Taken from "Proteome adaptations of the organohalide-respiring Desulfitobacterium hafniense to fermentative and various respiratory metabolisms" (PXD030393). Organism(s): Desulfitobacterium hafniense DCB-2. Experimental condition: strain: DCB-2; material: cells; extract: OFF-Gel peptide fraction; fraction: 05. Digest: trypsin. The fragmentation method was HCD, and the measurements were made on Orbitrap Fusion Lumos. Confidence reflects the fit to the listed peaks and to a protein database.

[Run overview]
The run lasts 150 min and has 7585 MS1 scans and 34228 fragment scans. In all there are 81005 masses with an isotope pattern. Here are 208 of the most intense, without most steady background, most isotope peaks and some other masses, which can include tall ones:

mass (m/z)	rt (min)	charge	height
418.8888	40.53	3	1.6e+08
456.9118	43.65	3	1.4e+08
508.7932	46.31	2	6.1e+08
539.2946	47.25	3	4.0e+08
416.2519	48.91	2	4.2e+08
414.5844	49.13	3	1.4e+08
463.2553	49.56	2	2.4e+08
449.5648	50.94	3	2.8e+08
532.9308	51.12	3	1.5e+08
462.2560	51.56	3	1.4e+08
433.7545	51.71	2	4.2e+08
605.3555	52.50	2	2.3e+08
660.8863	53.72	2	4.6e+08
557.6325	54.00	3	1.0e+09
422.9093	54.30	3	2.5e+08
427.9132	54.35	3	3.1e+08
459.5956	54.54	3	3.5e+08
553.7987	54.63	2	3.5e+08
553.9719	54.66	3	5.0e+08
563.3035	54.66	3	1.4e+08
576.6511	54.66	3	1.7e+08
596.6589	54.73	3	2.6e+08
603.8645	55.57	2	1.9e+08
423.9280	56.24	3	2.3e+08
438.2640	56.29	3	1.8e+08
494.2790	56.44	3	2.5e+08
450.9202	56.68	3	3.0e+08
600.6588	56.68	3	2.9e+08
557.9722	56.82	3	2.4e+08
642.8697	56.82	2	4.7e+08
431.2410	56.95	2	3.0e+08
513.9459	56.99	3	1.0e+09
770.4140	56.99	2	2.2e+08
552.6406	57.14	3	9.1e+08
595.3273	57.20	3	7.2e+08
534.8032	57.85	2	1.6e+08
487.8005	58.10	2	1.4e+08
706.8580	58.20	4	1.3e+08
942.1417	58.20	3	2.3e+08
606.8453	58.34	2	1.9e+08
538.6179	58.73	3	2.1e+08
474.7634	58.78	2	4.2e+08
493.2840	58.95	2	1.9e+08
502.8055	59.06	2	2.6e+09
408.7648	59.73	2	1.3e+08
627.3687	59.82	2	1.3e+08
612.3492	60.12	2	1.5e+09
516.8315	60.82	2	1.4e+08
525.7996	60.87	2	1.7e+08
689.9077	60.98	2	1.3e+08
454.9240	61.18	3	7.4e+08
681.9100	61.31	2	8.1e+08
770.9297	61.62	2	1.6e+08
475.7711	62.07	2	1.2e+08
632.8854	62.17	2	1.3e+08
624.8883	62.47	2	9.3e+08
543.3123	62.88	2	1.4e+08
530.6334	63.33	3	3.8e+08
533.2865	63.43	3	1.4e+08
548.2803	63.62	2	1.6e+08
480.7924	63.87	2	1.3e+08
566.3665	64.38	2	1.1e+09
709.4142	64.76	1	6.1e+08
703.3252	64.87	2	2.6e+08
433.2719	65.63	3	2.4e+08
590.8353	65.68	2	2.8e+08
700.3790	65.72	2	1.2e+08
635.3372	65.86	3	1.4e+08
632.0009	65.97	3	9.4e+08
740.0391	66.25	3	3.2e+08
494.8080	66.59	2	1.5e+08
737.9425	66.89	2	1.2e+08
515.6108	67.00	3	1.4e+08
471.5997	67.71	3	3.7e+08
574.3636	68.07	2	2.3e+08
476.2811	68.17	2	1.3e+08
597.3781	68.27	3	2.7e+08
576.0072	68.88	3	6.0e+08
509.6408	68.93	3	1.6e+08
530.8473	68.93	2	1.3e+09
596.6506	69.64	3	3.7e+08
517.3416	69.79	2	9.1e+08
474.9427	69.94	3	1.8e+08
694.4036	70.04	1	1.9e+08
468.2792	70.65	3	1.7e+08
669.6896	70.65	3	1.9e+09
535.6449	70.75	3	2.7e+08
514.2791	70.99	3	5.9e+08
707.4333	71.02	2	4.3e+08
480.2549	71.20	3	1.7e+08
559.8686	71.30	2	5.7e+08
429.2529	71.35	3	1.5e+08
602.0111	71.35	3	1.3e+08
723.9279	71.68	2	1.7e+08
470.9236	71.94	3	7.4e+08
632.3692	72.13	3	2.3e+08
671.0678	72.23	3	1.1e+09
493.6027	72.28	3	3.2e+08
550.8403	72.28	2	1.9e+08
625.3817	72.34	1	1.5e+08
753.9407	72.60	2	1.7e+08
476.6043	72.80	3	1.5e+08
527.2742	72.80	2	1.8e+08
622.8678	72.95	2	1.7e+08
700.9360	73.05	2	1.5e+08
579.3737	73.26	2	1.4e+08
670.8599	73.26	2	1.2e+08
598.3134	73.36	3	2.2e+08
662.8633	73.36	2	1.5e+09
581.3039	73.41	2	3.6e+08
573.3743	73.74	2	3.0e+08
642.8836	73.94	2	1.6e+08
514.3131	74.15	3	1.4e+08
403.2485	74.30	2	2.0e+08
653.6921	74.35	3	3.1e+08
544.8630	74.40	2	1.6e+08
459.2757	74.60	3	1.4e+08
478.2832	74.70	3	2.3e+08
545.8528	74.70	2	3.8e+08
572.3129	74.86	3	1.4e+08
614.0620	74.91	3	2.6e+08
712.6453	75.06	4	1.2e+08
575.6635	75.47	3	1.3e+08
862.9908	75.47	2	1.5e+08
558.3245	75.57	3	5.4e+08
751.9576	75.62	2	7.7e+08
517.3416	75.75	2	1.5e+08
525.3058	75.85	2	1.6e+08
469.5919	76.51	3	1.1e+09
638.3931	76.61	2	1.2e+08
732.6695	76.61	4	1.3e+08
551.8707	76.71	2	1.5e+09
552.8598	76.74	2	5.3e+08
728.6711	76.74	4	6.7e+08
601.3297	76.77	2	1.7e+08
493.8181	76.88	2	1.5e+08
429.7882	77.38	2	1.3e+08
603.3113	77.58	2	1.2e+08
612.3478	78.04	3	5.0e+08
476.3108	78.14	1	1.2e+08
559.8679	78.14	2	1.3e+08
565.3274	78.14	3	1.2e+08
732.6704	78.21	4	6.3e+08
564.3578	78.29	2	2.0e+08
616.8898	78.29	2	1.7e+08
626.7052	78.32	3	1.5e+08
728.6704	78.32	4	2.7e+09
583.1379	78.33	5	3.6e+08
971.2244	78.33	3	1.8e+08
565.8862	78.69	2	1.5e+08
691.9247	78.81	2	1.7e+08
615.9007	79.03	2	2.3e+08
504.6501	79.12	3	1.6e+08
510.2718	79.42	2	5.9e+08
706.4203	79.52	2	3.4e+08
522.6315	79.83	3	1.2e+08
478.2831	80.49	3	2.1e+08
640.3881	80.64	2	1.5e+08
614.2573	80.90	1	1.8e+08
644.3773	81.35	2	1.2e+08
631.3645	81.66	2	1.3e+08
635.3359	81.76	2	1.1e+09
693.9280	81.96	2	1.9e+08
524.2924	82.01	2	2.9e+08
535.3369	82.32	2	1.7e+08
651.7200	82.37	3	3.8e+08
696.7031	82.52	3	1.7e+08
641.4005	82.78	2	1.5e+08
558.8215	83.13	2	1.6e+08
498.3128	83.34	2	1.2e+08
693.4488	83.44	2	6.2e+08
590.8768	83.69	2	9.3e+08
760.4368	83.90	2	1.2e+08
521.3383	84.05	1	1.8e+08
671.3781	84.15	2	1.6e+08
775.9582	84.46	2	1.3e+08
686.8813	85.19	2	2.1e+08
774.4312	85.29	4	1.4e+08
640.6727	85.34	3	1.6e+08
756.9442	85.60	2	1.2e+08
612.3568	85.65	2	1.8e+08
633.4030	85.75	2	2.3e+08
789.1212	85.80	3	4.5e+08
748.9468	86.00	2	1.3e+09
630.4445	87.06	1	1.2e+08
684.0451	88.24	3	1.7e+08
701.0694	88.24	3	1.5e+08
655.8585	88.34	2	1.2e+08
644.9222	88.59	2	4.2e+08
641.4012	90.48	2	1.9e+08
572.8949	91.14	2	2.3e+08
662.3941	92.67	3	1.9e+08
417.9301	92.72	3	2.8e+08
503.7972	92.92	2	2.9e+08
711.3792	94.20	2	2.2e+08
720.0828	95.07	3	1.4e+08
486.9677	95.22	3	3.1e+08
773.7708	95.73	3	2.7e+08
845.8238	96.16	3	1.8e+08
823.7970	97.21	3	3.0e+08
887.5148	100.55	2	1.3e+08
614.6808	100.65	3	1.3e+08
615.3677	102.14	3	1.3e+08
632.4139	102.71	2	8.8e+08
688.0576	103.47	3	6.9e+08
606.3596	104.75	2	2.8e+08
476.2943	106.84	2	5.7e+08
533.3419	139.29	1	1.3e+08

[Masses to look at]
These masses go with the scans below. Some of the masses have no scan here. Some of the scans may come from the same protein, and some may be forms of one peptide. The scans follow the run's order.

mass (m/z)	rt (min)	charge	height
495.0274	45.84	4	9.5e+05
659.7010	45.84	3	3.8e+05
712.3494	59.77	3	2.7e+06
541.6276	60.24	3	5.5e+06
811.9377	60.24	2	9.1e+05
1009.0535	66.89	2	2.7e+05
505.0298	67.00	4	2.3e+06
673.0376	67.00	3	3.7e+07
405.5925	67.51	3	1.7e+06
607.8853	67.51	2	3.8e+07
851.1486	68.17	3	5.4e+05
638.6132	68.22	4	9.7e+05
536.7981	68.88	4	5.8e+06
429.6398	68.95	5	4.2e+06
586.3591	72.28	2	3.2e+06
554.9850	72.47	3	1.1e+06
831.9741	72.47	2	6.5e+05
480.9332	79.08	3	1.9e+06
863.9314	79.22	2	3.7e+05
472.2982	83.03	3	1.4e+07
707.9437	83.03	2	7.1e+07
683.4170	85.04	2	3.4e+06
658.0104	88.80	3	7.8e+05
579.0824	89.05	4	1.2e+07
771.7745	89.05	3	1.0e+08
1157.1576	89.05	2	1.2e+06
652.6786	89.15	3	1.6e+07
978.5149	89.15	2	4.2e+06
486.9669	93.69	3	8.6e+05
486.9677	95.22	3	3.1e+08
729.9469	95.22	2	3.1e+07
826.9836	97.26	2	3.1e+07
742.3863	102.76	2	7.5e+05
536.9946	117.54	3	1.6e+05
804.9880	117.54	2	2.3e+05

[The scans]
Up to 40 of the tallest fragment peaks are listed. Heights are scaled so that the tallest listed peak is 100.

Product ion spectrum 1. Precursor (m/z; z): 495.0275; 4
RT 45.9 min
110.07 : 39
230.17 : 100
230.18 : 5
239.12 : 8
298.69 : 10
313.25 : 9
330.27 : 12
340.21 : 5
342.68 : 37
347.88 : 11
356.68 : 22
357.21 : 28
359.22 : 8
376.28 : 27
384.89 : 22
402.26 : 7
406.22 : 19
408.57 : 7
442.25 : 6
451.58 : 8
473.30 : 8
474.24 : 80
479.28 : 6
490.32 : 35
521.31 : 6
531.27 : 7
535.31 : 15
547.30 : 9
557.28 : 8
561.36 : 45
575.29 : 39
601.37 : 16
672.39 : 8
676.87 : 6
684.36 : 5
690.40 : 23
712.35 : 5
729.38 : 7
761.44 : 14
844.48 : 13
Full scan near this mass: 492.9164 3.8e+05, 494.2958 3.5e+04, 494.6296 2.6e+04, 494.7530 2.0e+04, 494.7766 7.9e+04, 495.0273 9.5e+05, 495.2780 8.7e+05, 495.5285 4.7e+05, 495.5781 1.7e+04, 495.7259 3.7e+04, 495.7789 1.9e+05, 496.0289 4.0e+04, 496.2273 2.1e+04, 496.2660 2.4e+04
Assignments:
* 376.28 = y1
* 490.32 = y2
* 561.36 = y3
* 690.40 = y4
* 761.44 = y5
* 359.22 = b1
* 474.24 = b2
* 575.29 = b3
* 712.35 = b4
* 356.68 = b4++
* 535.31 = b5++
* 357.21 = b5+++
* 406.22 = b6+++
* 473.30 = y2-NH3
* 672.39 = y4-H2O
* 844.48 = y6-CH4SO
* 557.28 = b3-H2O
* 547.30 = a3
* 684.36 = a4
* 239.12 = int. TH
* 110.07 = imm H
* 230.17 = whole tag
Shortlist:
1. [TMT6plex]-EDTHK[TMT6plex]M[Oxidation]AEANK[TMT6plex]: 99%
Source protein: Small ribosomal subunit protein uS7 (rpsG, B8G1W2)

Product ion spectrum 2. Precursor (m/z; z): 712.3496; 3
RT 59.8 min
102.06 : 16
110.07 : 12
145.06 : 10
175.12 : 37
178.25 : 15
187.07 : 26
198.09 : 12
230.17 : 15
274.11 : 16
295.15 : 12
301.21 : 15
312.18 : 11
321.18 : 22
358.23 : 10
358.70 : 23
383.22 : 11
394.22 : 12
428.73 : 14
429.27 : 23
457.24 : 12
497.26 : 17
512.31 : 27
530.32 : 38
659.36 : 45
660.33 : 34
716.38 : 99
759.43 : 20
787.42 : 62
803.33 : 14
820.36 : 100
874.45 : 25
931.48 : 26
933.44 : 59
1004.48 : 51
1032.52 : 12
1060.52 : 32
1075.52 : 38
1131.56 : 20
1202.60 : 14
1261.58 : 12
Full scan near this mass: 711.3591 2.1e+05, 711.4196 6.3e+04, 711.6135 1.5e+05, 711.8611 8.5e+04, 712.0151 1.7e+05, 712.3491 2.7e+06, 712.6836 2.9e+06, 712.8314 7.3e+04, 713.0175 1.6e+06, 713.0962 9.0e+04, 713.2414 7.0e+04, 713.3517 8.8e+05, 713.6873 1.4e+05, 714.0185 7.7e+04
Assignments:
* 175.12 = y1
* 312.18 = y2
* 383.22 = y3
* 497.26 = y4
* 660.33 = y5
* 820.36 = y6
* 933.44 = y7
* 1004.48 = y8
* 1075.52 = y9
* 1261.58 = y11
* 301.21 = b1
* 358.23 = b2
* 429.27 = b3
* 530.32 = b4
* 659.36 = b5
* 716.38 = b6
* 787.42 = b7
* 874.45 = b8
* 931.48 = b9
* 1060.52 = b10
* 1131.56 = b11
* 1202.60 = b12
* 295.15 = y2-NH3
* 803.33 = y6-NH3
* 512.31 = b4-H2O
* 759.43 = a7
* 1032.52 = a10
* 145.06 = int. SG
* 187.07 = int. EG
* 274.11 = int. SGE
* 102.06 = imm E
* 110.07 = imm H
* 230.17 = whole tag
Shortlist:
1. [TMT6plex]-AGATEGASGEAAIC[Carbamidomethyl]YNAHR: 99%
Source protein: DUF3842 family protein (Dhaf_3632, B8FQW2)

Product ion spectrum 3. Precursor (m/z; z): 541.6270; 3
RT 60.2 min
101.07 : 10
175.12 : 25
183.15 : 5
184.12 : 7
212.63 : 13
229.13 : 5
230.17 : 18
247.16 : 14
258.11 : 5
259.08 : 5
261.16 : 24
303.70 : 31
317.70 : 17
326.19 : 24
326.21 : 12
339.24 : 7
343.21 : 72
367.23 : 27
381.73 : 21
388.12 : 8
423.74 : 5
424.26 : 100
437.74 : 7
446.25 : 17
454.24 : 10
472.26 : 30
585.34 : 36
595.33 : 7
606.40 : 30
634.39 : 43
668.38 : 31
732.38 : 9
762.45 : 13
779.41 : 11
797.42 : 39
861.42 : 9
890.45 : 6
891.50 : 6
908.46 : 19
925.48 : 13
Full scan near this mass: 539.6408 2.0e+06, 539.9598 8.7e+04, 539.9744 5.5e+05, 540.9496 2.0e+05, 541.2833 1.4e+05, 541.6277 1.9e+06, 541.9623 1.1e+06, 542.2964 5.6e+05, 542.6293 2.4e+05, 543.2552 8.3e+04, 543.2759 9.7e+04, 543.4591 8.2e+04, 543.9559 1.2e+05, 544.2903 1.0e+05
Assignments:
* 175.12 = y1
* 343.21 = y3
* 472.26 = y4
* 585.34 = y5
* 732.38 = y6
* 861.42 = y7
* 367.23 = b1
* 184.12 = b1++
* 424.26 = b2
* 212.63 = b2++
* 261.16 = b3++
* 634.39 = b4
* 317.70 = b4++
* 762.45 = b5
* 381.73 = b5++
* 891.50 = b6
* 446.25 = b6++
* 229.13 = y2-NH3
* 326.19 = y3-NH3
* 454.24 = y4-H2O
* 668.38 = y6-CH4SO
* 797.42 = y7-CH4SO
* 925.48 = y8-CH4SO
* 437.74 = b6-NH3++
* 339.24 = a1
* 606.40 = a4
* 258.11 = int. QE
* 101.07 = imm Q
* 230.17 = whole tag
Shortlist:
1. [TMT6plex]-HGPLQEM[Oxidation]IEPAR: 99%
Source protein: Uncharacterized protein (Dhaf_1512, B8FP39)

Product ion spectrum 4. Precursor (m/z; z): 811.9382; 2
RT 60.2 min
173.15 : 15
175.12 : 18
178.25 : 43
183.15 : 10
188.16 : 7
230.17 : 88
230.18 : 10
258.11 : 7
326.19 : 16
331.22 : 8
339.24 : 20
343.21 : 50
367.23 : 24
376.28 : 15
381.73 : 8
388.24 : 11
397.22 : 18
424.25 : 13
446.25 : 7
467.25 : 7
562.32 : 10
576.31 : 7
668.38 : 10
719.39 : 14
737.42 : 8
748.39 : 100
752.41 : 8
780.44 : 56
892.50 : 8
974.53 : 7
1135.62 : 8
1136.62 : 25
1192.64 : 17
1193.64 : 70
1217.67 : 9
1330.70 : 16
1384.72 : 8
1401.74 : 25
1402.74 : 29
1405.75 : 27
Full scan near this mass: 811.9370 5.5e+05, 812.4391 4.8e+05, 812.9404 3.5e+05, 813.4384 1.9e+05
Same neutral mass as scan 3, at another charge and at about the same time. The peaks in common include that scan's b1, b2, b6++, y1 and y3.
Assignments:
* 175.12 = y1
* 343.21 = y3
* 367.23 = b1
* 424.25 = b2
* 446.25 = b6++
* 576.31 = b8++
* 326.19 = y3-NH3
* 668.38 = y6-CH4SO
* 1135.62 = y10-CH4SO
* 1192.64 = y11-CH4SO
* 974.53 = b7-CH4SO
* 339.24 = a1
* 230.17 = whole tag
Shortlist:
1. [TMT6plex]-HGPLQEM[Oxidation]IEPAR: 99%
Source protein: Uncharacterized protein (Dhaf_1512, B8FP39)

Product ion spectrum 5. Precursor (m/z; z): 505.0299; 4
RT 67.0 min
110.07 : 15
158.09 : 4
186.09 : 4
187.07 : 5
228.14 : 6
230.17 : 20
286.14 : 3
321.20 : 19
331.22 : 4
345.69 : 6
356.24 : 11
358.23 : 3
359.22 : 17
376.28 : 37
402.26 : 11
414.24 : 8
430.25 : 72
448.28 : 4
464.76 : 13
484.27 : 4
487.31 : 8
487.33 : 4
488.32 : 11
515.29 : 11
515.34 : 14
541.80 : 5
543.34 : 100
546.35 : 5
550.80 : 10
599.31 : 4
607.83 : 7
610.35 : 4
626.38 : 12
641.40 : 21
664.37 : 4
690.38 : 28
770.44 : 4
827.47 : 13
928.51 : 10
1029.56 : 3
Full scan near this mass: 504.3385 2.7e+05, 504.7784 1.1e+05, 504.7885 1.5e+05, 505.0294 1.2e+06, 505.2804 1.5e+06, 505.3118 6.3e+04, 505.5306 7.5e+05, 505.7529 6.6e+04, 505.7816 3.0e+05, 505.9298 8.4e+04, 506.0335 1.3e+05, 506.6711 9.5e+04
Assignments:
* 376.28 = y1
* 641.40 = y3
* 321.20 = y3++
* 770.44 = y4
* 827.47 = y5
* 414.24 = y5++
* 928.51 = y6
* 464.76 = y6++
* 1029.56 = y7
* 515.29 = y7++
* 550.80 = y8++
* 607.83 = y9++
* 664.37 = y10++
* 359.22 = b1
* 430.25 = b2
* 543.34 = b3
* 690.38 = b4
* 487.31 = y2-NH3
* 541.80 = y8-H2O++
* 599.31 = y9-NH3++
* 626.38 = b4-CH4SO
* 331.22 = a1
* 402.26 = a2
* 515.34 = a3
* 158.09 = int. NA-CO
* 186.09 = int. NA
* 187.07 = int. GE
* 228.14 = int. LN
* 110.07 = imm H
* 230.17 = whole tag
Shortlist:
1. [TMT6plex]-EAIM[Oxidation]LNATTGEHQK[TMT6plex]: 99%
Source protein: Uncharacterized protein (Dhaf_0992, B8FYG5)

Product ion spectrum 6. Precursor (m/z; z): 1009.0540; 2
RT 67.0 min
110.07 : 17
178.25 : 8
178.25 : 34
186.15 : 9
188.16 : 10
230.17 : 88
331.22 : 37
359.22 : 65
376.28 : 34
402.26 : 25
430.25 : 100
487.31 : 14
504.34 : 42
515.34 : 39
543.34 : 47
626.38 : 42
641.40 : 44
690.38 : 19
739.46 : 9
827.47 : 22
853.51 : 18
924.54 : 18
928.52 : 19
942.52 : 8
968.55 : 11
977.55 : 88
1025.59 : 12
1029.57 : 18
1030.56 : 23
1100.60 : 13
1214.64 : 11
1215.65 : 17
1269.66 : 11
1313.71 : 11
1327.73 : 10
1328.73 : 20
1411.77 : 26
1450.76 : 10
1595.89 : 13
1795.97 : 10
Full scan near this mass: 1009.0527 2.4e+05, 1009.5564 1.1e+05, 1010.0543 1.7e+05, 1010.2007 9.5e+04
The same neutral mass as scan 5, at another charge and at about the same time. Recurring here: scan 5's b2, b3, b4, y1, y3, y5, y6 and y7.
Assignments:
* 376.28 = y1
* 504.34 = y2
* 641.40 = y3
* 827.47 = y5
* 928.52 = y6
* 1029.57 = y7
* 1100.60 = y8
* 1214.64 = y9
* 1327.73 = y10
* 359.22 = b1
* 430.25 = b2
* 543.34 = b3
* 690.38 = b4
* 487.31 = y2-NH3
* 626.38 = b4-CH4SO
* 739.46 = b5-CH4SO
* 853.51 = b6-CH4SO
* 924.54 = b7-CH4SO
* 1025.59 = b8-CH4SO
* 331.22 = a1
* 402.26 = a2
* 515.34 = a3
* 110.07 = imm H
* 230.17 = whole tag
* 1030.56 = y7 iso1
Shortlist:
1. [TMT6plex]-EAIM[Oxidation]LNATTGEHQK[TMT6plex]: 99%
Source protein: Uncharacterized protein (Dhaf_0992, B8FYG5)

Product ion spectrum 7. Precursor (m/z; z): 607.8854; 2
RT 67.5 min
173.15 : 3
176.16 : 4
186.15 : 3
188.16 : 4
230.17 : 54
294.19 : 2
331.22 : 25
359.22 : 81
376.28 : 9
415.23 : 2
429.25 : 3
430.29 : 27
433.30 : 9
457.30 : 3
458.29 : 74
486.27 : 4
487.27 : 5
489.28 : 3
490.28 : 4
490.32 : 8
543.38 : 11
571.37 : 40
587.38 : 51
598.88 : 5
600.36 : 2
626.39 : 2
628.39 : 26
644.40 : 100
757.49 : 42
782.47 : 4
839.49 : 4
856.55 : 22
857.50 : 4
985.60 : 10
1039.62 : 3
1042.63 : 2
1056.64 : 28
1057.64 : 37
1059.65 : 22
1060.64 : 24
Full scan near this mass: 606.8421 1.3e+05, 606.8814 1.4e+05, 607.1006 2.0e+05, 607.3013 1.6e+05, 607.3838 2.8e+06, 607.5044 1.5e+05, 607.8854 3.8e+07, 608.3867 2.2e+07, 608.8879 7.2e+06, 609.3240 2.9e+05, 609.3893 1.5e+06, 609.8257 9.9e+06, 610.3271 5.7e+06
Assignments:
* 376.28 = y1
* 433.30 = y2
* 490.32 = y3
* 587.38 = y4
* 294.19 = y4++
* 644.40 = y5
* 757.49 = y6
* 856.55 = y7
* 359.22 = b1
* 458.29 = b2
* 571.37 = b3
* 628.39 = b4
* 782.47 = b6
* 839.49 = b7
* 331.22 = a1
* 430.29 = a2
* 543.38 = a3
* 598.88 = precursor-H2O++
* 230.17 = whole tag
Shortlist:
1. [TMT6plex]-EVIGPGGK[TMT6plex]: 99%
Source protein: Polyribonucleotide nucleotidyltransferase (pnp, B8FR00)

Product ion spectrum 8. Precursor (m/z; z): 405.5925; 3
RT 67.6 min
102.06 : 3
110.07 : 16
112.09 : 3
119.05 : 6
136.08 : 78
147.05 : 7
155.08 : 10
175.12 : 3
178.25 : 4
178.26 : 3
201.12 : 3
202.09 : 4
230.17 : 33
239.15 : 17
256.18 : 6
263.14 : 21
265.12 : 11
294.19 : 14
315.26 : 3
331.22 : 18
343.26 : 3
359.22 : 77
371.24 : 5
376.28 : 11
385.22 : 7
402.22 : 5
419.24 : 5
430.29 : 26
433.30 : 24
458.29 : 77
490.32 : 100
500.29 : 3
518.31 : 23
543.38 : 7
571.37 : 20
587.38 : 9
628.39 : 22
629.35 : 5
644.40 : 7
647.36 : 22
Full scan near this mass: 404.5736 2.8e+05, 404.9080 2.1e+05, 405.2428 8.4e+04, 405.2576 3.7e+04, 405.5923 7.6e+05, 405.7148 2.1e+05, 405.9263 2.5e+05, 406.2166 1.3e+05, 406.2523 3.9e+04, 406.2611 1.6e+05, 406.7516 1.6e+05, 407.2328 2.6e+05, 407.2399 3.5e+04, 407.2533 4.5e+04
Same neutral mass as scan 7, at another charge and at about the same time. Recurring here: scan 7's b3, b4, y1, y2, y3, y4, y4++ and y5.
Assignments:
* 376.28 = y1
* 433.30 = y2
* 490.32 = y3
* 587.38 = y4
* 294.19 = y4++
* 644.40 = y5
* 359.22 = b1
* 458.29 = b2
* 571.37 = b3
* 628.39 = b4
* 331.22 = a1
* 430.29 = a2
* 543.38 = a3
* 155.08 = int. GP
* 102.06 = imm E
* 230.17 = whole tag
Shortlist:
1. [TMT6plex]-EVIGPGGK[TMT6plex]: 99%
Source protein: Polyribonucleotide nucleotidyltransferase (pnp, B8FR00)

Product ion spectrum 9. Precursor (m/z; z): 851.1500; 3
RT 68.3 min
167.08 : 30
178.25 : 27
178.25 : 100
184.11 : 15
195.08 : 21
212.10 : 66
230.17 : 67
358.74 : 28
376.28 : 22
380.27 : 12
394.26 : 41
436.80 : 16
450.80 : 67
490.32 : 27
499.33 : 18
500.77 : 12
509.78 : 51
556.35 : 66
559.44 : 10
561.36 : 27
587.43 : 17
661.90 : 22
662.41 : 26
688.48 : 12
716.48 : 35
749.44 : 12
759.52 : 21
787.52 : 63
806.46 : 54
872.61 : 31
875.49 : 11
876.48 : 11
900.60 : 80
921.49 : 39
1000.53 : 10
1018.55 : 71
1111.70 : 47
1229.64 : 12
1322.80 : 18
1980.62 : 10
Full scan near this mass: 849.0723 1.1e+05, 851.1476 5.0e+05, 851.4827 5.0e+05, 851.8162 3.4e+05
Assignments:
* 376.28 = y1
* 490.32 = y2
* 561.36 = y3
* 662.41 = y4
* 749.44 = y5
* 806.46 = y6
* 921.49 = y7
* 1018.55 = y8
* 509.78 = y8++
* 1229.64 = y10
* 587.43 = b1
* 716.48 = b2
* 358.74 = b2++
* 787.52 = b3
* 394.26 = b3++
* 900.60 = b4
* 450.80 = b4++
* 499.33 = b5++
* 1111.70 = b6
* 556.35 = b6++
* 1322.80 = b8
* 661.90 = b8++
* 1000.53 = y8-H2O
* 500.77 = y8-H2O++
* 559.44 = a1
* 688.48 = a2
* 759.52 = a3
* 872.61 = a4
* 184.11 = int. PN-CO
* 212.10 = int. PN
* 230.17 = whole tag
Shortlist:
1. [TMT6plex]-K[TMT6plex]EALPNPNPNPN[Deamidated]GSTANK[TMT6plex]: 99%
Source protein: Polyribonucleotide nucleotidyltransferase (pnp, B8FR00)

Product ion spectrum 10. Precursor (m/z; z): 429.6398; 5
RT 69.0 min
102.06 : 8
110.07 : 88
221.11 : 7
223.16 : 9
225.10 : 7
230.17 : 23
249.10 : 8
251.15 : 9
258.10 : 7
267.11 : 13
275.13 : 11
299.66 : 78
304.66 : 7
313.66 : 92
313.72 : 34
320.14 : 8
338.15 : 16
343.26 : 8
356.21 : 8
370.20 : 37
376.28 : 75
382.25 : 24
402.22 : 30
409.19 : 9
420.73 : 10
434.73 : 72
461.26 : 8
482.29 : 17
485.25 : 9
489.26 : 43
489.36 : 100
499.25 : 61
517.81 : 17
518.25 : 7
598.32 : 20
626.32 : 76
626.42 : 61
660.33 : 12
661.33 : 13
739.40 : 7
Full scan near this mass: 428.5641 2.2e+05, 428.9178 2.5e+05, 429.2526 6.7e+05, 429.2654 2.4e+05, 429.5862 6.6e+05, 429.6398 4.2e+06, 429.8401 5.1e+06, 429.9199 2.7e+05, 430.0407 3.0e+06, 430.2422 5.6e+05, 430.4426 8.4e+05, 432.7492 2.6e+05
Assignments:
* 376.28 = y1
* 489.36 = y2
* 626.42 = y3
* 313.72 = y3++
* 382.25 = y4++
* 482.29 = y6++
* 517.81 = y7++
* 402.22 = b2
* 489.26 = b3
* 626.32 = b4
* 313.66 = b4++
* 739.40 = b5
* 370.20 = b5++
* 434.73 = b6++
* 499.25 = b7++
* 304.66 = b4-H2O++
* 461.26 = a3
* 598.32 = a4
* 223.16 = int. HL-CO
* 225.10 = int. SH
* 249.10 = int. EH-H2O
* 251.15 = int. HL
* 267.11 = int. EH
* 275.13 = int. HH
* 320.14 = int. AEH-H2O
* 338.15 = int. AEH
* 409.19 = int. AAEH
* 102.06 = imm E
* 110.07 = imm H
* 230.17 = whole tag
Shortlist:
1. [TMT6plex]-GDSHLEEIAAEHHLK[TMT6plex]: 99%
Source protein: Iron-sulfur cluster carrier protein (Dhaf_1985, B8FRB0)

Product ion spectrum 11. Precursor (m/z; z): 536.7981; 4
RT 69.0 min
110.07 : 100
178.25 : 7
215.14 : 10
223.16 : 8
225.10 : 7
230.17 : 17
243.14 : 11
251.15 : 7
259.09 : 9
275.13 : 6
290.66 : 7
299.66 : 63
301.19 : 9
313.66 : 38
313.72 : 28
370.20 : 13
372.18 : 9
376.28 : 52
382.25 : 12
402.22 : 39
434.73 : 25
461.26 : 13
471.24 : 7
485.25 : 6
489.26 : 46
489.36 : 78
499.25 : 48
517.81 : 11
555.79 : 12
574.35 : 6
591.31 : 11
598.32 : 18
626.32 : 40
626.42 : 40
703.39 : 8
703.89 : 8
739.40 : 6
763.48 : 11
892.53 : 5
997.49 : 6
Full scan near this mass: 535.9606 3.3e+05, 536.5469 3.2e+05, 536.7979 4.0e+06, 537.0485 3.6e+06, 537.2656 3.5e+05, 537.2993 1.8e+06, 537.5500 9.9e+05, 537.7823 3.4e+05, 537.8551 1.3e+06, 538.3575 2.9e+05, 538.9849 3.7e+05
Same neutral mass as scan 10, at another charge and at about the same time. The peaks in common include scan 10's b6++, b7++, y1, y2, y3, y3++, y4++ and y7++.
Assignments:
* 376.28 = y1
* 489.36 = y2
* 626.42 = y3
* 313.72 = y3++
* 763.48 = y4
* 382.25 = y4++
* 892.53 = y5
* 517.81 = y7++
* 574.35 = y8++
* 703.39 = y10++
* 402.22 = b2
* 489.26 = b3
* 626.32 = b4
* 313.66 = b4++
* 739.40 = b5
* 370.20 = b5++
* 434.73 = b6++
* 997.49 = b7
* 499.25 = b7++
* 555.79 = b8++
* 591.31 = b9++
* 471.24 = b3-H2O
* 461.26 = a3
* 598.32 = a4
* 215.14 = int. LE-CO
* 223.16 = int. HL-CO
* 225.10 = int. SH
* 243.14 = int. LE
* 251.15 = int. HL
* 259.09 = int. EE
* 275.13 = int. HH
* 372.18 = int. LEE
* 110.07 = imm H
* 230.17 = whole tag
* 703.89 = y10++ iso1
Shortlist:
1. [TMT6plex]-GDSHLEEIAAEHHLK[TMT6plex]: 99%
Source protein: Iron-sulfur cluster carrier protein (Dhaf_1985, B8FRB0)

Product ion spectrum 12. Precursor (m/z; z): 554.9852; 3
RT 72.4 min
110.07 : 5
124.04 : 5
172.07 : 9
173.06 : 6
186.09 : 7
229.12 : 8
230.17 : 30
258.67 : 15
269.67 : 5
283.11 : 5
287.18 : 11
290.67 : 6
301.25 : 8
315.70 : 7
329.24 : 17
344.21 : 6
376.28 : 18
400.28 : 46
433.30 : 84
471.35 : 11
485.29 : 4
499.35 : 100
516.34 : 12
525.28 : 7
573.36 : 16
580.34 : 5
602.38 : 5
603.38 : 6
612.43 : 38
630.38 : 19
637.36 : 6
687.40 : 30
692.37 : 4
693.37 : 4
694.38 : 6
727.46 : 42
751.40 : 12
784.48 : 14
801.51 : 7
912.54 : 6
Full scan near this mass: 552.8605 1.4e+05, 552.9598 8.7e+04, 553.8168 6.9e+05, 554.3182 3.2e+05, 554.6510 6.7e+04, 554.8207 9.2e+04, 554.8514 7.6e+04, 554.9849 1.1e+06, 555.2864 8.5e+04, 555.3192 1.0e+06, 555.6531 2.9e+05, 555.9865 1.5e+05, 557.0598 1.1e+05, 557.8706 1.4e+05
Assignments:
* 376.28 = y1
* 433.30 = y2
* 580.34 = y3
* 290.67 = y3++
* 637.36 = y4
* 694.38 = y5
* 751.40 = y6
* 329.24 = b1
* 400.28 = b2
* 499.35 = b3
* 612.43 = b4
* 727.46 = b5
* 784.48 = b6
* 912.54 = b7
* 516.34 = y3-CH4SO
* 258.67 = y3-CH4SO++
* 573.36 = y4-CH4SO
* 630.38 = y5-CH4SO
* 687.40 = y6-CH4SO
* 301.25 = a1
* 471.35 = a3
* 172.07 = int. GGG
* 173.06 = int. DG
* 186.09 = int. GQ
* 229.12 = int. ID
* 230.17 = whole tag
Shortlist:
1. [TMT6plex]-VAVIDGQGGGM[Oxidation]GK[TMT6plex]: 99%
Source protein: DUF3842 family protein (Dhaf_3632, B8FQW2)

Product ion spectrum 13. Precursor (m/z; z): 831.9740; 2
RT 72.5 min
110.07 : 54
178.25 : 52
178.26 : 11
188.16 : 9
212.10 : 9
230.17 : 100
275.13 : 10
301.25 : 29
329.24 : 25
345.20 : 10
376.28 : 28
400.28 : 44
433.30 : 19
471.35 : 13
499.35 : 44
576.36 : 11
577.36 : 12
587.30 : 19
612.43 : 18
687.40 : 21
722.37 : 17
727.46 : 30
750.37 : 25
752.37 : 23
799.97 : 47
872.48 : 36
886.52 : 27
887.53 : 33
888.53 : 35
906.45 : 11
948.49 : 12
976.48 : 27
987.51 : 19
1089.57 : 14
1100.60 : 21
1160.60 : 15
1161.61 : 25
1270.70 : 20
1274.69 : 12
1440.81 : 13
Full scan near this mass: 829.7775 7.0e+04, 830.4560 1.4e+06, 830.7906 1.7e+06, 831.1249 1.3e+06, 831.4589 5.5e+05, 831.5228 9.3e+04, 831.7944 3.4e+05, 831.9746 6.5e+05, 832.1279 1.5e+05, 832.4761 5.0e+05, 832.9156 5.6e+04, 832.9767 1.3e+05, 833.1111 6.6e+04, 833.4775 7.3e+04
The same neutral mass as scan 12, in a different charge state and at about the same time. Shared peaks include that scan's b1, b2, b3, b4, b5, y1 and y2.
Assignments:
* 376.28 = y1
* 433.30 = y2
* 329.24 = b1
* 400.28 = b2
* 499.35 = b3
* 612.43 = b4
* 727.46 = b5
* 687.40 = y6-CH4SO
* 872.48 = y8-CH4SO
* 987.51 = y9-CH4SO
* 1100.60 = y10-CH4SO
* 1270.70 = y12-CH4SO
* 301.25 = a1
* 471.35 = a3
* 799.97 = precursor-CH4SO++
* 230.17 = whole tag
Shortlist:
1. [TMT6plex]-VAVIDGQGGGM[Oxidation]GK[TMT6plex]: 99%
Source protein: DUF3842 family protein (Dhaf_3632, B8FQW2)

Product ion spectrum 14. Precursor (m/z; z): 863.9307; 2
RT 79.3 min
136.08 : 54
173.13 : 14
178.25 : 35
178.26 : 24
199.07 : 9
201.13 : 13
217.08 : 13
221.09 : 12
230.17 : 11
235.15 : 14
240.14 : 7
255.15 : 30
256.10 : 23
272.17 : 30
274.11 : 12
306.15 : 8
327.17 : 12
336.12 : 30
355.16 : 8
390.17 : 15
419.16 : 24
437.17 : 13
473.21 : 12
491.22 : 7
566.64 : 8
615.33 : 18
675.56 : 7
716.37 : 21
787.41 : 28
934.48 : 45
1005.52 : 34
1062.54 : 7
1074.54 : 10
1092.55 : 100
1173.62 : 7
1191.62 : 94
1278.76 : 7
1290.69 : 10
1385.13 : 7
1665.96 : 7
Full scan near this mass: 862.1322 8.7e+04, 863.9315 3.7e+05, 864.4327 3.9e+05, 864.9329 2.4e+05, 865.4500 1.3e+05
Assignments:
* 272.17 = y2
* 615.33 = y6
* 716.37 = y7
* 787.41 = y8
* 934.48 = y9
* 1005.52 = y10
* 1092.55 = y11
* 1191.62 = y12
* 1290.69 = y13
* 221.09 = b2
* 336.12 = b3
* 437.17 = b4
* 255.15 = y2-NH3
* 1074.54 = y11-H2O
* 1173.62 = y12-H2O
* 419.16 = b4-H2O
* 173.13 = int. TV-CO
* 199.07 = int. DT-H2O
* 201.13 = int. TV
* 217.08 = int. DT
* 256.10 = int. GDT-H2O
* 274.11 = int. GDT
* 306.15 = int. SAF
* 136.08 = imm Y
Shortlist:
1. YGDTVVSAFATGSAQPR: 99%
Source protein: Polyribonucleotide nucleotidyltransferase (pnp, B8FR00)

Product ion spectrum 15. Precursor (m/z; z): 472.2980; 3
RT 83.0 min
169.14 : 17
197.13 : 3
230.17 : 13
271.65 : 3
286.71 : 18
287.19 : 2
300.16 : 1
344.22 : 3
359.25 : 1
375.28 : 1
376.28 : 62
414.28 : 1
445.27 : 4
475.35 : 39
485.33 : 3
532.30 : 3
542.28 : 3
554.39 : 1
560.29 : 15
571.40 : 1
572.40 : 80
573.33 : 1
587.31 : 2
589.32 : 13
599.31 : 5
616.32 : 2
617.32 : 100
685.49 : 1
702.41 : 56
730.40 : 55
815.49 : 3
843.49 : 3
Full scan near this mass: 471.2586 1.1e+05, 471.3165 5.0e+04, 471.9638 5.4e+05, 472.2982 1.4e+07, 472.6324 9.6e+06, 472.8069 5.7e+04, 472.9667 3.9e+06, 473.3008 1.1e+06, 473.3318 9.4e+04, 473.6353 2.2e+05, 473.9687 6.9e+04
Assignments:
* 376.28 = y1
* 475.35 = y2
* 572.40 = y3
* 286.71 = y3++
* 685.49 = y4
* 287.19 = b1
* 344.22 = b2
* 560.29 = b4
* 617.32 = b5
* 730.40 = b6
* 843.49 = b7
* 359.25 = y1-NH3
* 554.39 = y3-H2O
* 542.28 = b4-H2O
* 599.31 = b5-H2O
* 445.27 = a3
* 532.30 = a4
* 589.32 = a5
* 702.41 = a6
* 815.49 = a7
* 169.14 = int. PV-CO
* 197.13 = int. PV
* 230.17 = whole tag
Shortlist:
1. [TMT6plex]-GGESGLIPVK[TMT6plex]: 99%
Source protein: Iron-sulfur cluster carrier protein (Dhaf_1985, B8FRB0)

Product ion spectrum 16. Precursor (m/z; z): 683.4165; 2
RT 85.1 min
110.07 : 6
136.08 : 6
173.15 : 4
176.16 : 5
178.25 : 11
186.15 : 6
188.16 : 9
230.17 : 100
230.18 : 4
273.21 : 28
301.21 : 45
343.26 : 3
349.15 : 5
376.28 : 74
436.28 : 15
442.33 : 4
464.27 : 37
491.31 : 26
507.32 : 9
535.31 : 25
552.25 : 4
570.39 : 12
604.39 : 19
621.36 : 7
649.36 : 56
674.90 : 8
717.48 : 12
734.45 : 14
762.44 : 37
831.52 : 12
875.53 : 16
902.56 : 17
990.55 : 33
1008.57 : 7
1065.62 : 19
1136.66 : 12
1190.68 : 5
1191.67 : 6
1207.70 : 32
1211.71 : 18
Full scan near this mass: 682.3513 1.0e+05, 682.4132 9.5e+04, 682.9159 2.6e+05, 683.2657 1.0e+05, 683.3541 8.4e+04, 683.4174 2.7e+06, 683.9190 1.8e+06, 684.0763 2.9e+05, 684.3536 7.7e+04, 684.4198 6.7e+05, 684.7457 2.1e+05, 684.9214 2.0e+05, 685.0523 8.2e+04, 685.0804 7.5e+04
Assignments:
* 376.28 = y1
* 491.31 = y2
* 604.39 = y3
* 717.48 = y4
* 831.52 = y5
* 902.56 = y6
* 1065.62 = y7
* 301.21 = b1
* 464.27 = b2
* 535.31 = b3
* 649.36 = b4
* 762.44 = b5
* 875.53 = b6
* 990.55 = b7
* 273.21 = a1
* 436.28 = a2
* 507.32 = a3
* 621.36 = a4
* 734.45 = a5
* 674.90 = precursor-NH3++
* 349.15 = int. YAN
* 136.08 = imm Y
* 230.17 = whole tag
Shortlist:
1. [TMT6plex]-AYANLIDK[TMT6plex]: 99%
Source protein: Uncharacterized protein (Dhaf_0992, B8FYG5)

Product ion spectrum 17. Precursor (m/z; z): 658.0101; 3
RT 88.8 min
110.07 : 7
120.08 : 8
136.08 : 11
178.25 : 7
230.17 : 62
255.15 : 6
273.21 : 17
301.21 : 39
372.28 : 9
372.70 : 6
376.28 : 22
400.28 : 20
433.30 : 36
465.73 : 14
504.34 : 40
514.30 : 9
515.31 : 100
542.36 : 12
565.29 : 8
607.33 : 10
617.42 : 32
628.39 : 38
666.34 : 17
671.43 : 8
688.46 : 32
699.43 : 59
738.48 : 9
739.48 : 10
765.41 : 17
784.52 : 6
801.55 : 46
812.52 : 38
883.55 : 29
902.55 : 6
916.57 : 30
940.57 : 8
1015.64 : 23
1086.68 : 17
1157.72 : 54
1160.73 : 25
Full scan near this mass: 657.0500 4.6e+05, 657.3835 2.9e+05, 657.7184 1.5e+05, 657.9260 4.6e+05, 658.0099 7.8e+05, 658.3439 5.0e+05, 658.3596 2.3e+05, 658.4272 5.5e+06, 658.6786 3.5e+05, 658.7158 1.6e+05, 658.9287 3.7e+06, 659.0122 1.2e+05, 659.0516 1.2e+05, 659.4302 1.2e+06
Assignments: -
Shortlist: not identified

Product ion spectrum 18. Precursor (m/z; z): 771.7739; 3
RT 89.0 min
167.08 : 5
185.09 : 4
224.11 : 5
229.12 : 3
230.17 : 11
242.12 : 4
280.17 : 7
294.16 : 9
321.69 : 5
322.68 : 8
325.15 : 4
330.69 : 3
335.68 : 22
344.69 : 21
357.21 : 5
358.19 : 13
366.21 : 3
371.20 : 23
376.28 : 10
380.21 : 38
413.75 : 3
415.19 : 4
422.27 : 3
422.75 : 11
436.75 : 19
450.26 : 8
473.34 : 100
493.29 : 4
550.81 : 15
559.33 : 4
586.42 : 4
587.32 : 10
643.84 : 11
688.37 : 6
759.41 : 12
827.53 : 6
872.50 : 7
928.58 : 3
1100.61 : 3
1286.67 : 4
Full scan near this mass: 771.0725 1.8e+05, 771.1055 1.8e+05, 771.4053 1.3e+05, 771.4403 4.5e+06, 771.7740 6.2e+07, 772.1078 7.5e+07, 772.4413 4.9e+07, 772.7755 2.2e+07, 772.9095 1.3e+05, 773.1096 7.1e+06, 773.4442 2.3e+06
Assignments:
* 376.28 = y1
* 473.34 = y2
* 586.42 = y3
* 827.53 = y6
* 928.58 = y7
* 450.26 = b2
* 587.32 = b3
* 294.16 = b3++
* 688.37 = b4
* 344.69 = b4++
* 759.41 = b5
* 380.21 = b5++
* 872.50 = b6
* 436.75 = b6++
* 493.29 = b7++
* 1100.61 = b8
* 550.81 = b8++
* 1286.67 = b10
* 643.84 = b10++
* 335.68 = b4-H2O++
* 371.20 = b5-H2O++
* 422.27 = a2
* 559.33 = a3
* 167.08 = int. PS-H2O
* 185.09 = int. PS
* 224.11 = int. GPS-H2O
* 229.12 = int. LD
* 242.12 = int. GPS
* 415.19 = int. LDAD
* 230.17 = whole tag
Shortlist:
1. [TMT6plex]-GYHTAILDADVTGPSIPK[TMT6plex]: 99%
Source protein: Iron-sulfur cluster carrier protein (Dhaf_1985, B8FRB0)

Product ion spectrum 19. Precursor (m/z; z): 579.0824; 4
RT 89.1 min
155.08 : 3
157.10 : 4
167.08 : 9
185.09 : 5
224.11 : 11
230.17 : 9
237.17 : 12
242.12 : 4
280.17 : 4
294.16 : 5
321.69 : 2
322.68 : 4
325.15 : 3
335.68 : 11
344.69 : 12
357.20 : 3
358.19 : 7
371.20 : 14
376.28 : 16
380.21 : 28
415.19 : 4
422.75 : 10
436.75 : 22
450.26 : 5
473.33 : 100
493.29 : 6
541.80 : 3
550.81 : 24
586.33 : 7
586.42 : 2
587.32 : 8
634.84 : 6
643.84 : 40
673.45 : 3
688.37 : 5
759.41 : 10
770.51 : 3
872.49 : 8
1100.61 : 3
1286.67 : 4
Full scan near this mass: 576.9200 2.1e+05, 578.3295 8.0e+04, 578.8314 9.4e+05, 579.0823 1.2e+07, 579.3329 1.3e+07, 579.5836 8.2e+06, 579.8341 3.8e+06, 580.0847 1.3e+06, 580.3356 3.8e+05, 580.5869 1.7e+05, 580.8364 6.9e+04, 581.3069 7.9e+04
Same neutral mass as scan 18, in a different charge state and at about the same time. Shared peaks include scan 18's b7++, b8, b8++, b10, b10++, y1, y2 and y3.
Assignments:
* 376.28 = y1
* 473.33 = y2
* 237.17 = y2++
* 586.42 = y3
* 673.45 = y4
* 770.51 = y5
* 450.26 = b2
* 587.32 = b3
* 294.16 = b3++
* 688.37 = b4
* 344.69 = b4++
* 759.41 = b5
* 380.21 = b5++
* 872.49 = b6
* 436.75 = b6++
* 493.29 = b7++
* 1100.61 = b8
* 550.81 = b8++
* 586.33 = b9++
* 1286.67 = b10
* 643.84 = b10++
* 335.68 = b4-H2O++
* 371.20 = b5-H2O++
* 541.80 = b8-H2O++
* 634.84 = b10-H2O++
* 155.08 = int. GP
* 157.10 = int. PS-CO
* 167.08 = int. PS-H2O
* 185.09 = int. PS
* 224.11 = int. GPS-H2O
* 242.12 = int. GPS
* 415.19 = int. LDAD
* 230.17 = whole tag
Shortlist:
1. [TMT6plex]-GYHTAILDADVTGPSIPK[TMT6plex]: 99%
Source protein: Iron-sulfur cluster carrier protein (Dhaf_1985, B8FRB0)

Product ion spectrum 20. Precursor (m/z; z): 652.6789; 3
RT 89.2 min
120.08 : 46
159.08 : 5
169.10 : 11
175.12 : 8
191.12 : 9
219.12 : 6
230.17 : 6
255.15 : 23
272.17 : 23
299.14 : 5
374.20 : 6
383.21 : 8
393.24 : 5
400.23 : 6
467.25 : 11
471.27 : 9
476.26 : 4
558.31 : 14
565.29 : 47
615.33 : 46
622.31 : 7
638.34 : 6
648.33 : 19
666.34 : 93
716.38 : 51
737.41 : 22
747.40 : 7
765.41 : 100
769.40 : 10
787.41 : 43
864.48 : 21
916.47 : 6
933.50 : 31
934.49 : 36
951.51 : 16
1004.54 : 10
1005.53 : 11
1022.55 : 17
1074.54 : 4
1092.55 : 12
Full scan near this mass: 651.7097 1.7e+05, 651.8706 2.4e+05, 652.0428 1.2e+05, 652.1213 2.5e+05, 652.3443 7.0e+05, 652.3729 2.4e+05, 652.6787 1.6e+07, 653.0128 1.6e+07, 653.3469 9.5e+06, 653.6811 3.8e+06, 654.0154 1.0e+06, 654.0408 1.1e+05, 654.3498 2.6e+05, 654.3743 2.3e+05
Against scan 14, this peptide measures about 229.17 Da heavier. The peaks in common include that scan's y2, y6, y7, y8, y9, y10 and y11. Shifted by that mass: that scan's b3 to 565.29, b4 to 666.34.
Assignments:
* 175.12 = y1
* 272.17 = y2
* 400.23 = y3
* 471.27 = y4
* 558.31 = y5
* 615.33 = y6
* 716.38 = y7
* 787.41 = y8
* 934.49 = y9
* 1005.53 = y10
* 1092.55 = y11
* 393.24 = b1
* 565.29 = b3
* 666.34 = b4
* 765.41 = b5
* 864.48 = b6
* 951.51 = b7
* 1022.55 = b8
* 255.15 = y2-NH3
* 383.21 = y3-NH3
* 769.40 = y8-H2O
* 916.47 = y9-H2O
* 1074.54 = y11-H2O
* 648.33 = b4-H2O
* 747.40 = b5-H2O
* 933.50 = b7-H2O
* 1004.54 = b8-H2O
* 638.34 = a4
* 737.41 = a5
* 159.08 = int. SA
* 191.12 = int. AF-CO
* 219.12 = int. AF
* 120.08 = imm F
* 230.17 = whole tag
Shortlist:
1. [TMT6plex]-YGDTVVSAFATGSAQPR: 99%
Source protein: Polyribonucleotide nucleotidyltransferase (pnp, B8FR00)

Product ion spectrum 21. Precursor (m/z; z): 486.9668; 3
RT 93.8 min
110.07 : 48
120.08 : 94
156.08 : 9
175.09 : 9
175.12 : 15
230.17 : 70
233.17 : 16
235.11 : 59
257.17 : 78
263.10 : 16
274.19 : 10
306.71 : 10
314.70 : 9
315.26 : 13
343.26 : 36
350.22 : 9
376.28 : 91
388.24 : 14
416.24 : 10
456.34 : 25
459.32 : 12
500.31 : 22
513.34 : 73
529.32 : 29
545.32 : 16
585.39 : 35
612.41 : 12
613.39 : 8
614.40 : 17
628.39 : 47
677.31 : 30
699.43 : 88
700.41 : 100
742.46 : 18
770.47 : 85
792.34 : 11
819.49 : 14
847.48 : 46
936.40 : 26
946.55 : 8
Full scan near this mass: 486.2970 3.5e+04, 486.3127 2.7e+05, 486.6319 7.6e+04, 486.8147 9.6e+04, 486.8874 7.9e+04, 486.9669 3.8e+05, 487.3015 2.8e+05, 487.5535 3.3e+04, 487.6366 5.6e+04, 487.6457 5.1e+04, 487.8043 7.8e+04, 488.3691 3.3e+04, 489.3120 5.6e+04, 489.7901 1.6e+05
Assignments:
* 376.28 = y1
* 513.34 = y2
* 257.17 = y2++
* 612.41 = y3
* 306.71 = y3++
* 343.26 = b1
* 456.34 = b2
* 585.39 = b3
* 700.41 = b4
* 847.48 = b5
* 946.55 = b6
* 742.46 = y4-NH3
* 315.26 = a1
* 819.49 = a5
* 235.11 = int. DF-CO
* 263.10 = int. DF
* 110.07 = imm H
* 120.08 = imm F
* 230.17 = whole tag
Shortlist:
1. [TMT6plex]-ILEDFVHK[TMT6plex]: 99%
Source protein: Polyribonucleotide nucleotidyltransferase (pnp, B8FR00)

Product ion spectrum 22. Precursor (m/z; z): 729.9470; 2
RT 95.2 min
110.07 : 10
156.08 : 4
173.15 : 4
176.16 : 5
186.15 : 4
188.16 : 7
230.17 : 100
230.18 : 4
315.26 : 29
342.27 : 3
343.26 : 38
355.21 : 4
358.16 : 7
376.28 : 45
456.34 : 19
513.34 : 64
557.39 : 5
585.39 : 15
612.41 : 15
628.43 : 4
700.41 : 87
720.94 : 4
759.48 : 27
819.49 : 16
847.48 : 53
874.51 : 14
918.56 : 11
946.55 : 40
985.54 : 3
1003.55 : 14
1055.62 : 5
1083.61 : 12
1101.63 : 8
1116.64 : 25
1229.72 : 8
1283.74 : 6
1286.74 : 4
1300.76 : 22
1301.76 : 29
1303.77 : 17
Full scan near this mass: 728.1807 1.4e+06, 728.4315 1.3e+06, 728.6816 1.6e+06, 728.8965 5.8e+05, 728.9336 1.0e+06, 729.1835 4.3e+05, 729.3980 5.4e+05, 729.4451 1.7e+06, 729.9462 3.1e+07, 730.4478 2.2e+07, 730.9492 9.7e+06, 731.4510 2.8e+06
Same neutral mass as scan 21, in a different charge state. The peaks in common include scan 21's b2, b3, b4, b5, b6, y1, y2 and y3.
Assignments:
* 376.28 = y1
* 513.34 = y2
* 612.41 = y3
* 759.48 = y4
* 874.51 = y5
* 1003.55 = y6
* 1116.64 = y7
* 343.26 = b1
* 456.34 = b2
* 585.39 = b3
* 700.41 = b4
* 847.48 = b5
* 946.55 = b6
* 1083.61 = b7
* 985.54 = y6-H2O
* 315.26 = a1
* 557.39 = a3
* 819.49 = a5
* 918.56 = a6
* 1055.62 = a7
* 720.94 = precursor-H2O++
* 358.16 = int. LED
* 110.07 = imm H
* 230.17 = whole tag
Shortlist:
1. [TMT6plex]-ILEDFVHK[TMT6plex]: 99%
Source protein: Polyribonucleotide nucleotidyltransferase (pnp, B8FR00)

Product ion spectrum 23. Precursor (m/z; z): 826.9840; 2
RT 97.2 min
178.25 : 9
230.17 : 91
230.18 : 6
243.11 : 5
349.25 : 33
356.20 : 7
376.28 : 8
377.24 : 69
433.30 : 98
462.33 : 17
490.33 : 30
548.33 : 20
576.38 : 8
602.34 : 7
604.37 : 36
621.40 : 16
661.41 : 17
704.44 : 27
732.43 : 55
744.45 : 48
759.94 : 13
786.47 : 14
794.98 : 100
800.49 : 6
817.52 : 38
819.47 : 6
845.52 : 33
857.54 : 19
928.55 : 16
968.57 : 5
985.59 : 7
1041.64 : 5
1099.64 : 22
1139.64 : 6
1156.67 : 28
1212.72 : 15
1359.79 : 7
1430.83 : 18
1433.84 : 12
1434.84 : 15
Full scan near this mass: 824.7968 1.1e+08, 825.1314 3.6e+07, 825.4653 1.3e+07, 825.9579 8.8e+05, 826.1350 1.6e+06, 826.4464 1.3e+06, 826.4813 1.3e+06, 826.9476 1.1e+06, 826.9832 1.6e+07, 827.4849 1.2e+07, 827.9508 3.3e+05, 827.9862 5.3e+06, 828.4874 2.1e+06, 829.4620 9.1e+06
Assignments:
* 376.28 = y1
* 433.30 = y2
* 548.33 = y3
* 661.41 = y4
* 377.24 = b1
* 490.33 = b2
* 604.37 = b3
* 732.43 = b4
* 845.52 = b5
* 744.45 = y5-CH4SO
* 857.54 = y6-CH4SO
* 985.59 = y7-CH4SO
* 1099.64 = y8-CH4SO
* 1212.72 = y9-CH4SO
* 928.55 = b6-CH4SO
* 1041.64 = b7-CH4SO
* 1156.67 = b8-CH4SO
* 349.25 = a1
* 462.33 = a2
* 576.38 = a3
* 704.44 = a4
* 817.52 = a5
* 794.98 = precursor-CH4SO++
* 243.11 = int. NQ
* 356.20 = int. INQ
* 230.17 = whole tag
Shortlist:
1. [TMT6plex]-FINQIM[Oxidation]LDGK[TMT6plex]: 99%
Source protein: Small ribosomal subunit protein uS7 (rpsG, B8G1W2)

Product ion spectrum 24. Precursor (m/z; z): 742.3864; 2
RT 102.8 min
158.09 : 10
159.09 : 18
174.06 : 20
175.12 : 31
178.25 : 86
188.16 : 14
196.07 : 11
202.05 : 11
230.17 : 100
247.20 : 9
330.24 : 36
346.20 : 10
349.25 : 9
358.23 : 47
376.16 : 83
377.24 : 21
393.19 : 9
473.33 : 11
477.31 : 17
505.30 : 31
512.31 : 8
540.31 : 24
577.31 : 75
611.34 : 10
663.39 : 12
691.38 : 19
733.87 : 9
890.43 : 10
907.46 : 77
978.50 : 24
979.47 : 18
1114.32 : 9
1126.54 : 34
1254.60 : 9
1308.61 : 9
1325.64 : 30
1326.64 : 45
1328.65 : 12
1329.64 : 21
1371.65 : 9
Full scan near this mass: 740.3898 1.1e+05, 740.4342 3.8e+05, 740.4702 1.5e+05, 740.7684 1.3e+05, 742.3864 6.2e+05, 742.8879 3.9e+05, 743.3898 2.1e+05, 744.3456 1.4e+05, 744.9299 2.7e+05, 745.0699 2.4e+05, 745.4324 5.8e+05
Assignments:
* 175.12 = y1
* 393.19 = y2
* 577.31 = y4
* 979.47 = y7
* 1126.54 = y8
* 358.23 = b1
* 505.30 = b2
* 691.38 = b3
* 907.46 = b5
* 978.50 = b6
* 158.09 = y1-NH3
* 376.16 = y2-NH3
* 890.43 = b5-NH3
* 330.24 = a1
* 477.31 = a2
* 663.39 = a3
* 733.87 = precursor-NH3++
* 159.09 = imm W
* 230.17 = whole tag
Shortlist:
1. [TMT6plex]-QFWTDAIW[Dioxidation]R: 90%
Source protein: Iron-sulfur cluster carrier protein (Dhaf_1985, B8FRB0)

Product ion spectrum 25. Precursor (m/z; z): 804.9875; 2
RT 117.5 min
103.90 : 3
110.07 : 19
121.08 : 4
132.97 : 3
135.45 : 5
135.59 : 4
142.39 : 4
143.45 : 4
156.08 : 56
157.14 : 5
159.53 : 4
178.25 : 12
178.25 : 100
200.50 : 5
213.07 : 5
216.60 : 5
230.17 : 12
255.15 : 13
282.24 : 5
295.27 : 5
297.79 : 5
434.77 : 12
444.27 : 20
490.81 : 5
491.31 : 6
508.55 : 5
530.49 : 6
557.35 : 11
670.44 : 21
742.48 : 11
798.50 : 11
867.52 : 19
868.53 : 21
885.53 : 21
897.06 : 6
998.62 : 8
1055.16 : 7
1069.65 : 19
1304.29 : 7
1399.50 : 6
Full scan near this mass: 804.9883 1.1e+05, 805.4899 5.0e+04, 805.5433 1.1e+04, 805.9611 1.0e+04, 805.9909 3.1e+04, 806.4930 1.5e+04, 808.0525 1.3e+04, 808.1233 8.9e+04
Assignments:
* 156.08 = y1
* 255.15 = y2
* 444.27 = b2
* 557.35 = b3
* 670.44 = b4
* 798.50 = b6
* 885.53 = b7
* 998.62 = b8
* 1069.65 = b9
* 867.52 = b7-H2O
* 110.07 = imm H
* 230.17 = whole tag
* 868.53 = b7-H2O iso1
Shortlist:
1. [TMT6plex]-VDIIAGSLAIATVH: 99%
Source protein: DUF3842 family protein (Dhaf_3632, B8FQW2)

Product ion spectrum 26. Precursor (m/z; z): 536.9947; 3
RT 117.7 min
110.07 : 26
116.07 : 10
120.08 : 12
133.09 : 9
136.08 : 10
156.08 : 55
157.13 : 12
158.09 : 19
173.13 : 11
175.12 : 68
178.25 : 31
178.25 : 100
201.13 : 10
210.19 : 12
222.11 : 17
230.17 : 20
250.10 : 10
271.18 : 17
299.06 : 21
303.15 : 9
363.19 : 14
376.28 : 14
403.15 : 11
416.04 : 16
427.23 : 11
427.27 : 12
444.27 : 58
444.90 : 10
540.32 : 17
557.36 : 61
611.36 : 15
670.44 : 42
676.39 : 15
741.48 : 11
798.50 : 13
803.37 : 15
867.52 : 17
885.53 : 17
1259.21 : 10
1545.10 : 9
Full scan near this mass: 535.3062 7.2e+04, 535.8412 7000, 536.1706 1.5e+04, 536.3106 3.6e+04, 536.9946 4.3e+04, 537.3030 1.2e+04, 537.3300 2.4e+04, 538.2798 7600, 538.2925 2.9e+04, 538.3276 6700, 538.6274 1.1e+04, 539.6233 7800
Same neutral mass as scan 25, in a different charge state and at about the same time. Recurring here: that scan's b2, b3, b4, b6, b7 and y1.
Assignments:
* 156.08 = y1
* 427.23 = y4
* 540.32 = y5
* 611.36 = y6
* 444.27 = b2
* 557.36 = b3
* 670.44 = b4
* 741.48 = b5
* 798.50 = b6
* 885.53 = b7
* 867.52 = b7-H2O
* 110.07 = imm H
* 230.17 = whole tag
Shortlist:
1. [TMT6plex]-VDIIAGSLAIATVH: 99%
Source protein: DUF3842 family protein (Dhaf_3632, B8FQW2)

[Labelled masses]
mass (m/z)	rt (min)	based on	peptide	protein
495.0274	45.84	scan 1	[TMT6plex]-EDTHK[TMT6plex]M[Oxidation]AEANK[TMT6plex]	rpsG
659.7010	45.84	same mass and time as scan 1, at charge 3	[TMT6plex]-EDTHK[TMT6plex]M[Oxidation]AEANK[TMT6plex]	rpsG
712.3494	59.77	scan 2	[TMT6plex]-AGATEGASGEAAIC[Carbamidomethyl]YNAHR	DUF3842 family protein (B8FQW2)
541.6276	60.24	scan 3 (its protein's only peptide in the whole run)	[TMT6plex]-HGPLQEM[Oxidation]IEPAR	Uncharacterized protein (B8FP39) (rests on one peptide)
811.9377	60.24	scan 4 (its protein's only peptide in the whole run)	[TMT6plex]-HGPLQEM[Oxidation]IEPAR	Uncharacterized protein (B8FP39) (rests on one peptide)
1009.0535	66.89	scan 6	[TMT6plex]-EAIM[Oxidation]LNATTGEHQK[TMT6plex]	Uncharacterized protein (B8FYG5)
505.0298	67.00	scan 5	[TMT6plex]-EAIM[Oxidation]LNATTGEHQK[TMT6plex]	Uncharacterized protein (B8FYG5)
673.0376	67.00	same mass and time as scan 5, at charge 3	[TMT6plex]-EAIM[Oxidation]LNATTGEHQK[TMT6plex]	Uncharacterized protein (B8FYG5)
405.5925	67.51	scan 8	[TMT6plex]-EVIGPGGK[TMT6plex]	pnp
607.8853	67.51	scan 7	[TMT6plex]-EVIGPGGK[TMT6plex]	pnp
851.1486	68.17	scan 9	[TMT6plex]-K[TMT6plex]EALPNPNPNPN[Deamidated]GSTANK[TMT6plex]	pnp
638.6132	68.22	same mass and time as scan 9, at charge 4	[TMT6plex]-K[TMT6plex]EALPNPNPNPN[Deamidated]GSTANK[TMT6plex]	pnp
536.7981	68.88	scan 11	[TMT6plex]-GDSHLEEIAAEHHLK[TMT6plex]	Iron-sulfur cluster carrier protein (B8FRB0)
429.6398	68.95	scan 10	[TMT6plex]-GDSHLEEIAAEHHLK[TMT6plex]	Iron-sulfur cluster carrier protein (B8FRB0)
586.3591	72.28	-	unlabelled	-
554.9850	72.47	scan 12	[TMT6plex]-VAVIDGQGGGM[Oxidation]GK[TMT6plex]	DUF3842 family protein (B8FQW2)
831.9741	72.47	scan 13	[TMT6plex]-VAVIDGQGGGM[Oxidation]GK[TMT6plex]	DUF3842 family protein (B8FQW2)
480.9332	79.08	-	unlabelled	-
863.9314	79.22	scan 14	YGDTVVSAFATGSAQPR	pnp
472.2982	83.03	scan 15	[TMT6plex]-GGESGLIPVK[TMT6plex]	Iron-sulfur cluster carrier protein (B8FRB0)
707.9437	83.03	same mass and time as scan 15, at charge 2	[TMT6plex]-GGESGLIPVK[TMT6plex]	Iron-sulfur cluster carrier protein (B8FRB0)
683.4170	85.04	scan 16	[TMT6plex]-AYANLIDK[TMT6plex]	Uncharacterized protein (B8FYG5)
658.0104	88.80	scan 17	unlabelled	-
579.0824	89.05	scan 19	[TMT6plex]-GYHTAILDADVTGPSIPK[TMT6plex]	Iron-sulfur cluster carrier protein (B8FRB0)
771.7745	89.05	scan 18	[TMT6plex]-GYHTAILDADVTGPSIPK[TMT6plex]	Iron-sulfur cluster carrier protein (B8FRB0)
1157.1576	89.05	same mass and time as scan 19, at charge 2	[TMT6plex]-GYHTAILDADVTGPSIPK[TMT6plex]	Iron-sulfur cluster carrier protein (B8FRB0)
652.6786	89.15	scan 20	[TMT6plex]-YGDTVVSAFATGSAQPR	pnp
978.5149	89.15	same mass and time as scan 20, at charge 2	[TMT6plex]-YGDTVVSAFATGSAQPR	pnp
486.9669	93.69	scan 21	[TMT6plex]-ILEDFVHK[TMT6plex]	pnp
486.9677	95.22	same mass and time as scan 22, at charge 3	[TMT6plex]-ILEDFVHK[TMT6plex]	pnp
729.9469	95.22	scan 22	[TMT6plex]-ILEDFVHK[TMT6plex]	pnp
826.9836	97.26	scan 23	[TMT6plex]-FINQIM[Oxidation]LDGK[TMT6plex]	rpsG
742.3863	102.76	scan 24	[TMT6plex]-QFWTDAIW[Dioxidation]R	Iron-sulfur cluster carrier protein (B8FRB0)
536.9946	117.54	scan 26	[TMT6plex]-VDIIAGSLAIATVH	DUF3842 family protein (B8FQW2)
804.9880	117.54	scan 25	[TMT6plex]-VDIIAGSLAIATVH	DUF3842 family protein (B8FQW2)

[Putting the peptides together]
- Scans 1 and 23: 2 peptides of Small ribosomal subunit protein uS7 (rpsG, B8G1W2). These scans cover residues 26-35 and 139-149 of its 156 residues.
- Scans 2, 12, 13, 25 and 26: 3 peptides of DUF3842 family protein (Dhaf_3632, B8FQW2). These scans cover residues 3-15 and 46-78 of its 136 residues.
- Scans 5, 6 and 16: 2 peptides of Uncharacterized protein (Dhaf_0992, B8FYG5). These scans cover residues 98-105 and 266-279 of its 533 residues.
- Scans 7, 8, 9, 14, 20, 21 and 22: 4 peptides of Polyribonucleotide nucleotidyltransferase (pnp, B8FR00). These scans cover residues 36-52, 301-308, 572-579 and 701-718 of its 723 residues.
- Scans 10, 11, 15, 18, 19 and 24: 4 peptides of Iron-sulfur cluster carrier protein (Dhaf_1985, B8FRB0). These scans cover residues 66-83, 93-102, 136-144 and 224-238 of its 282 residues.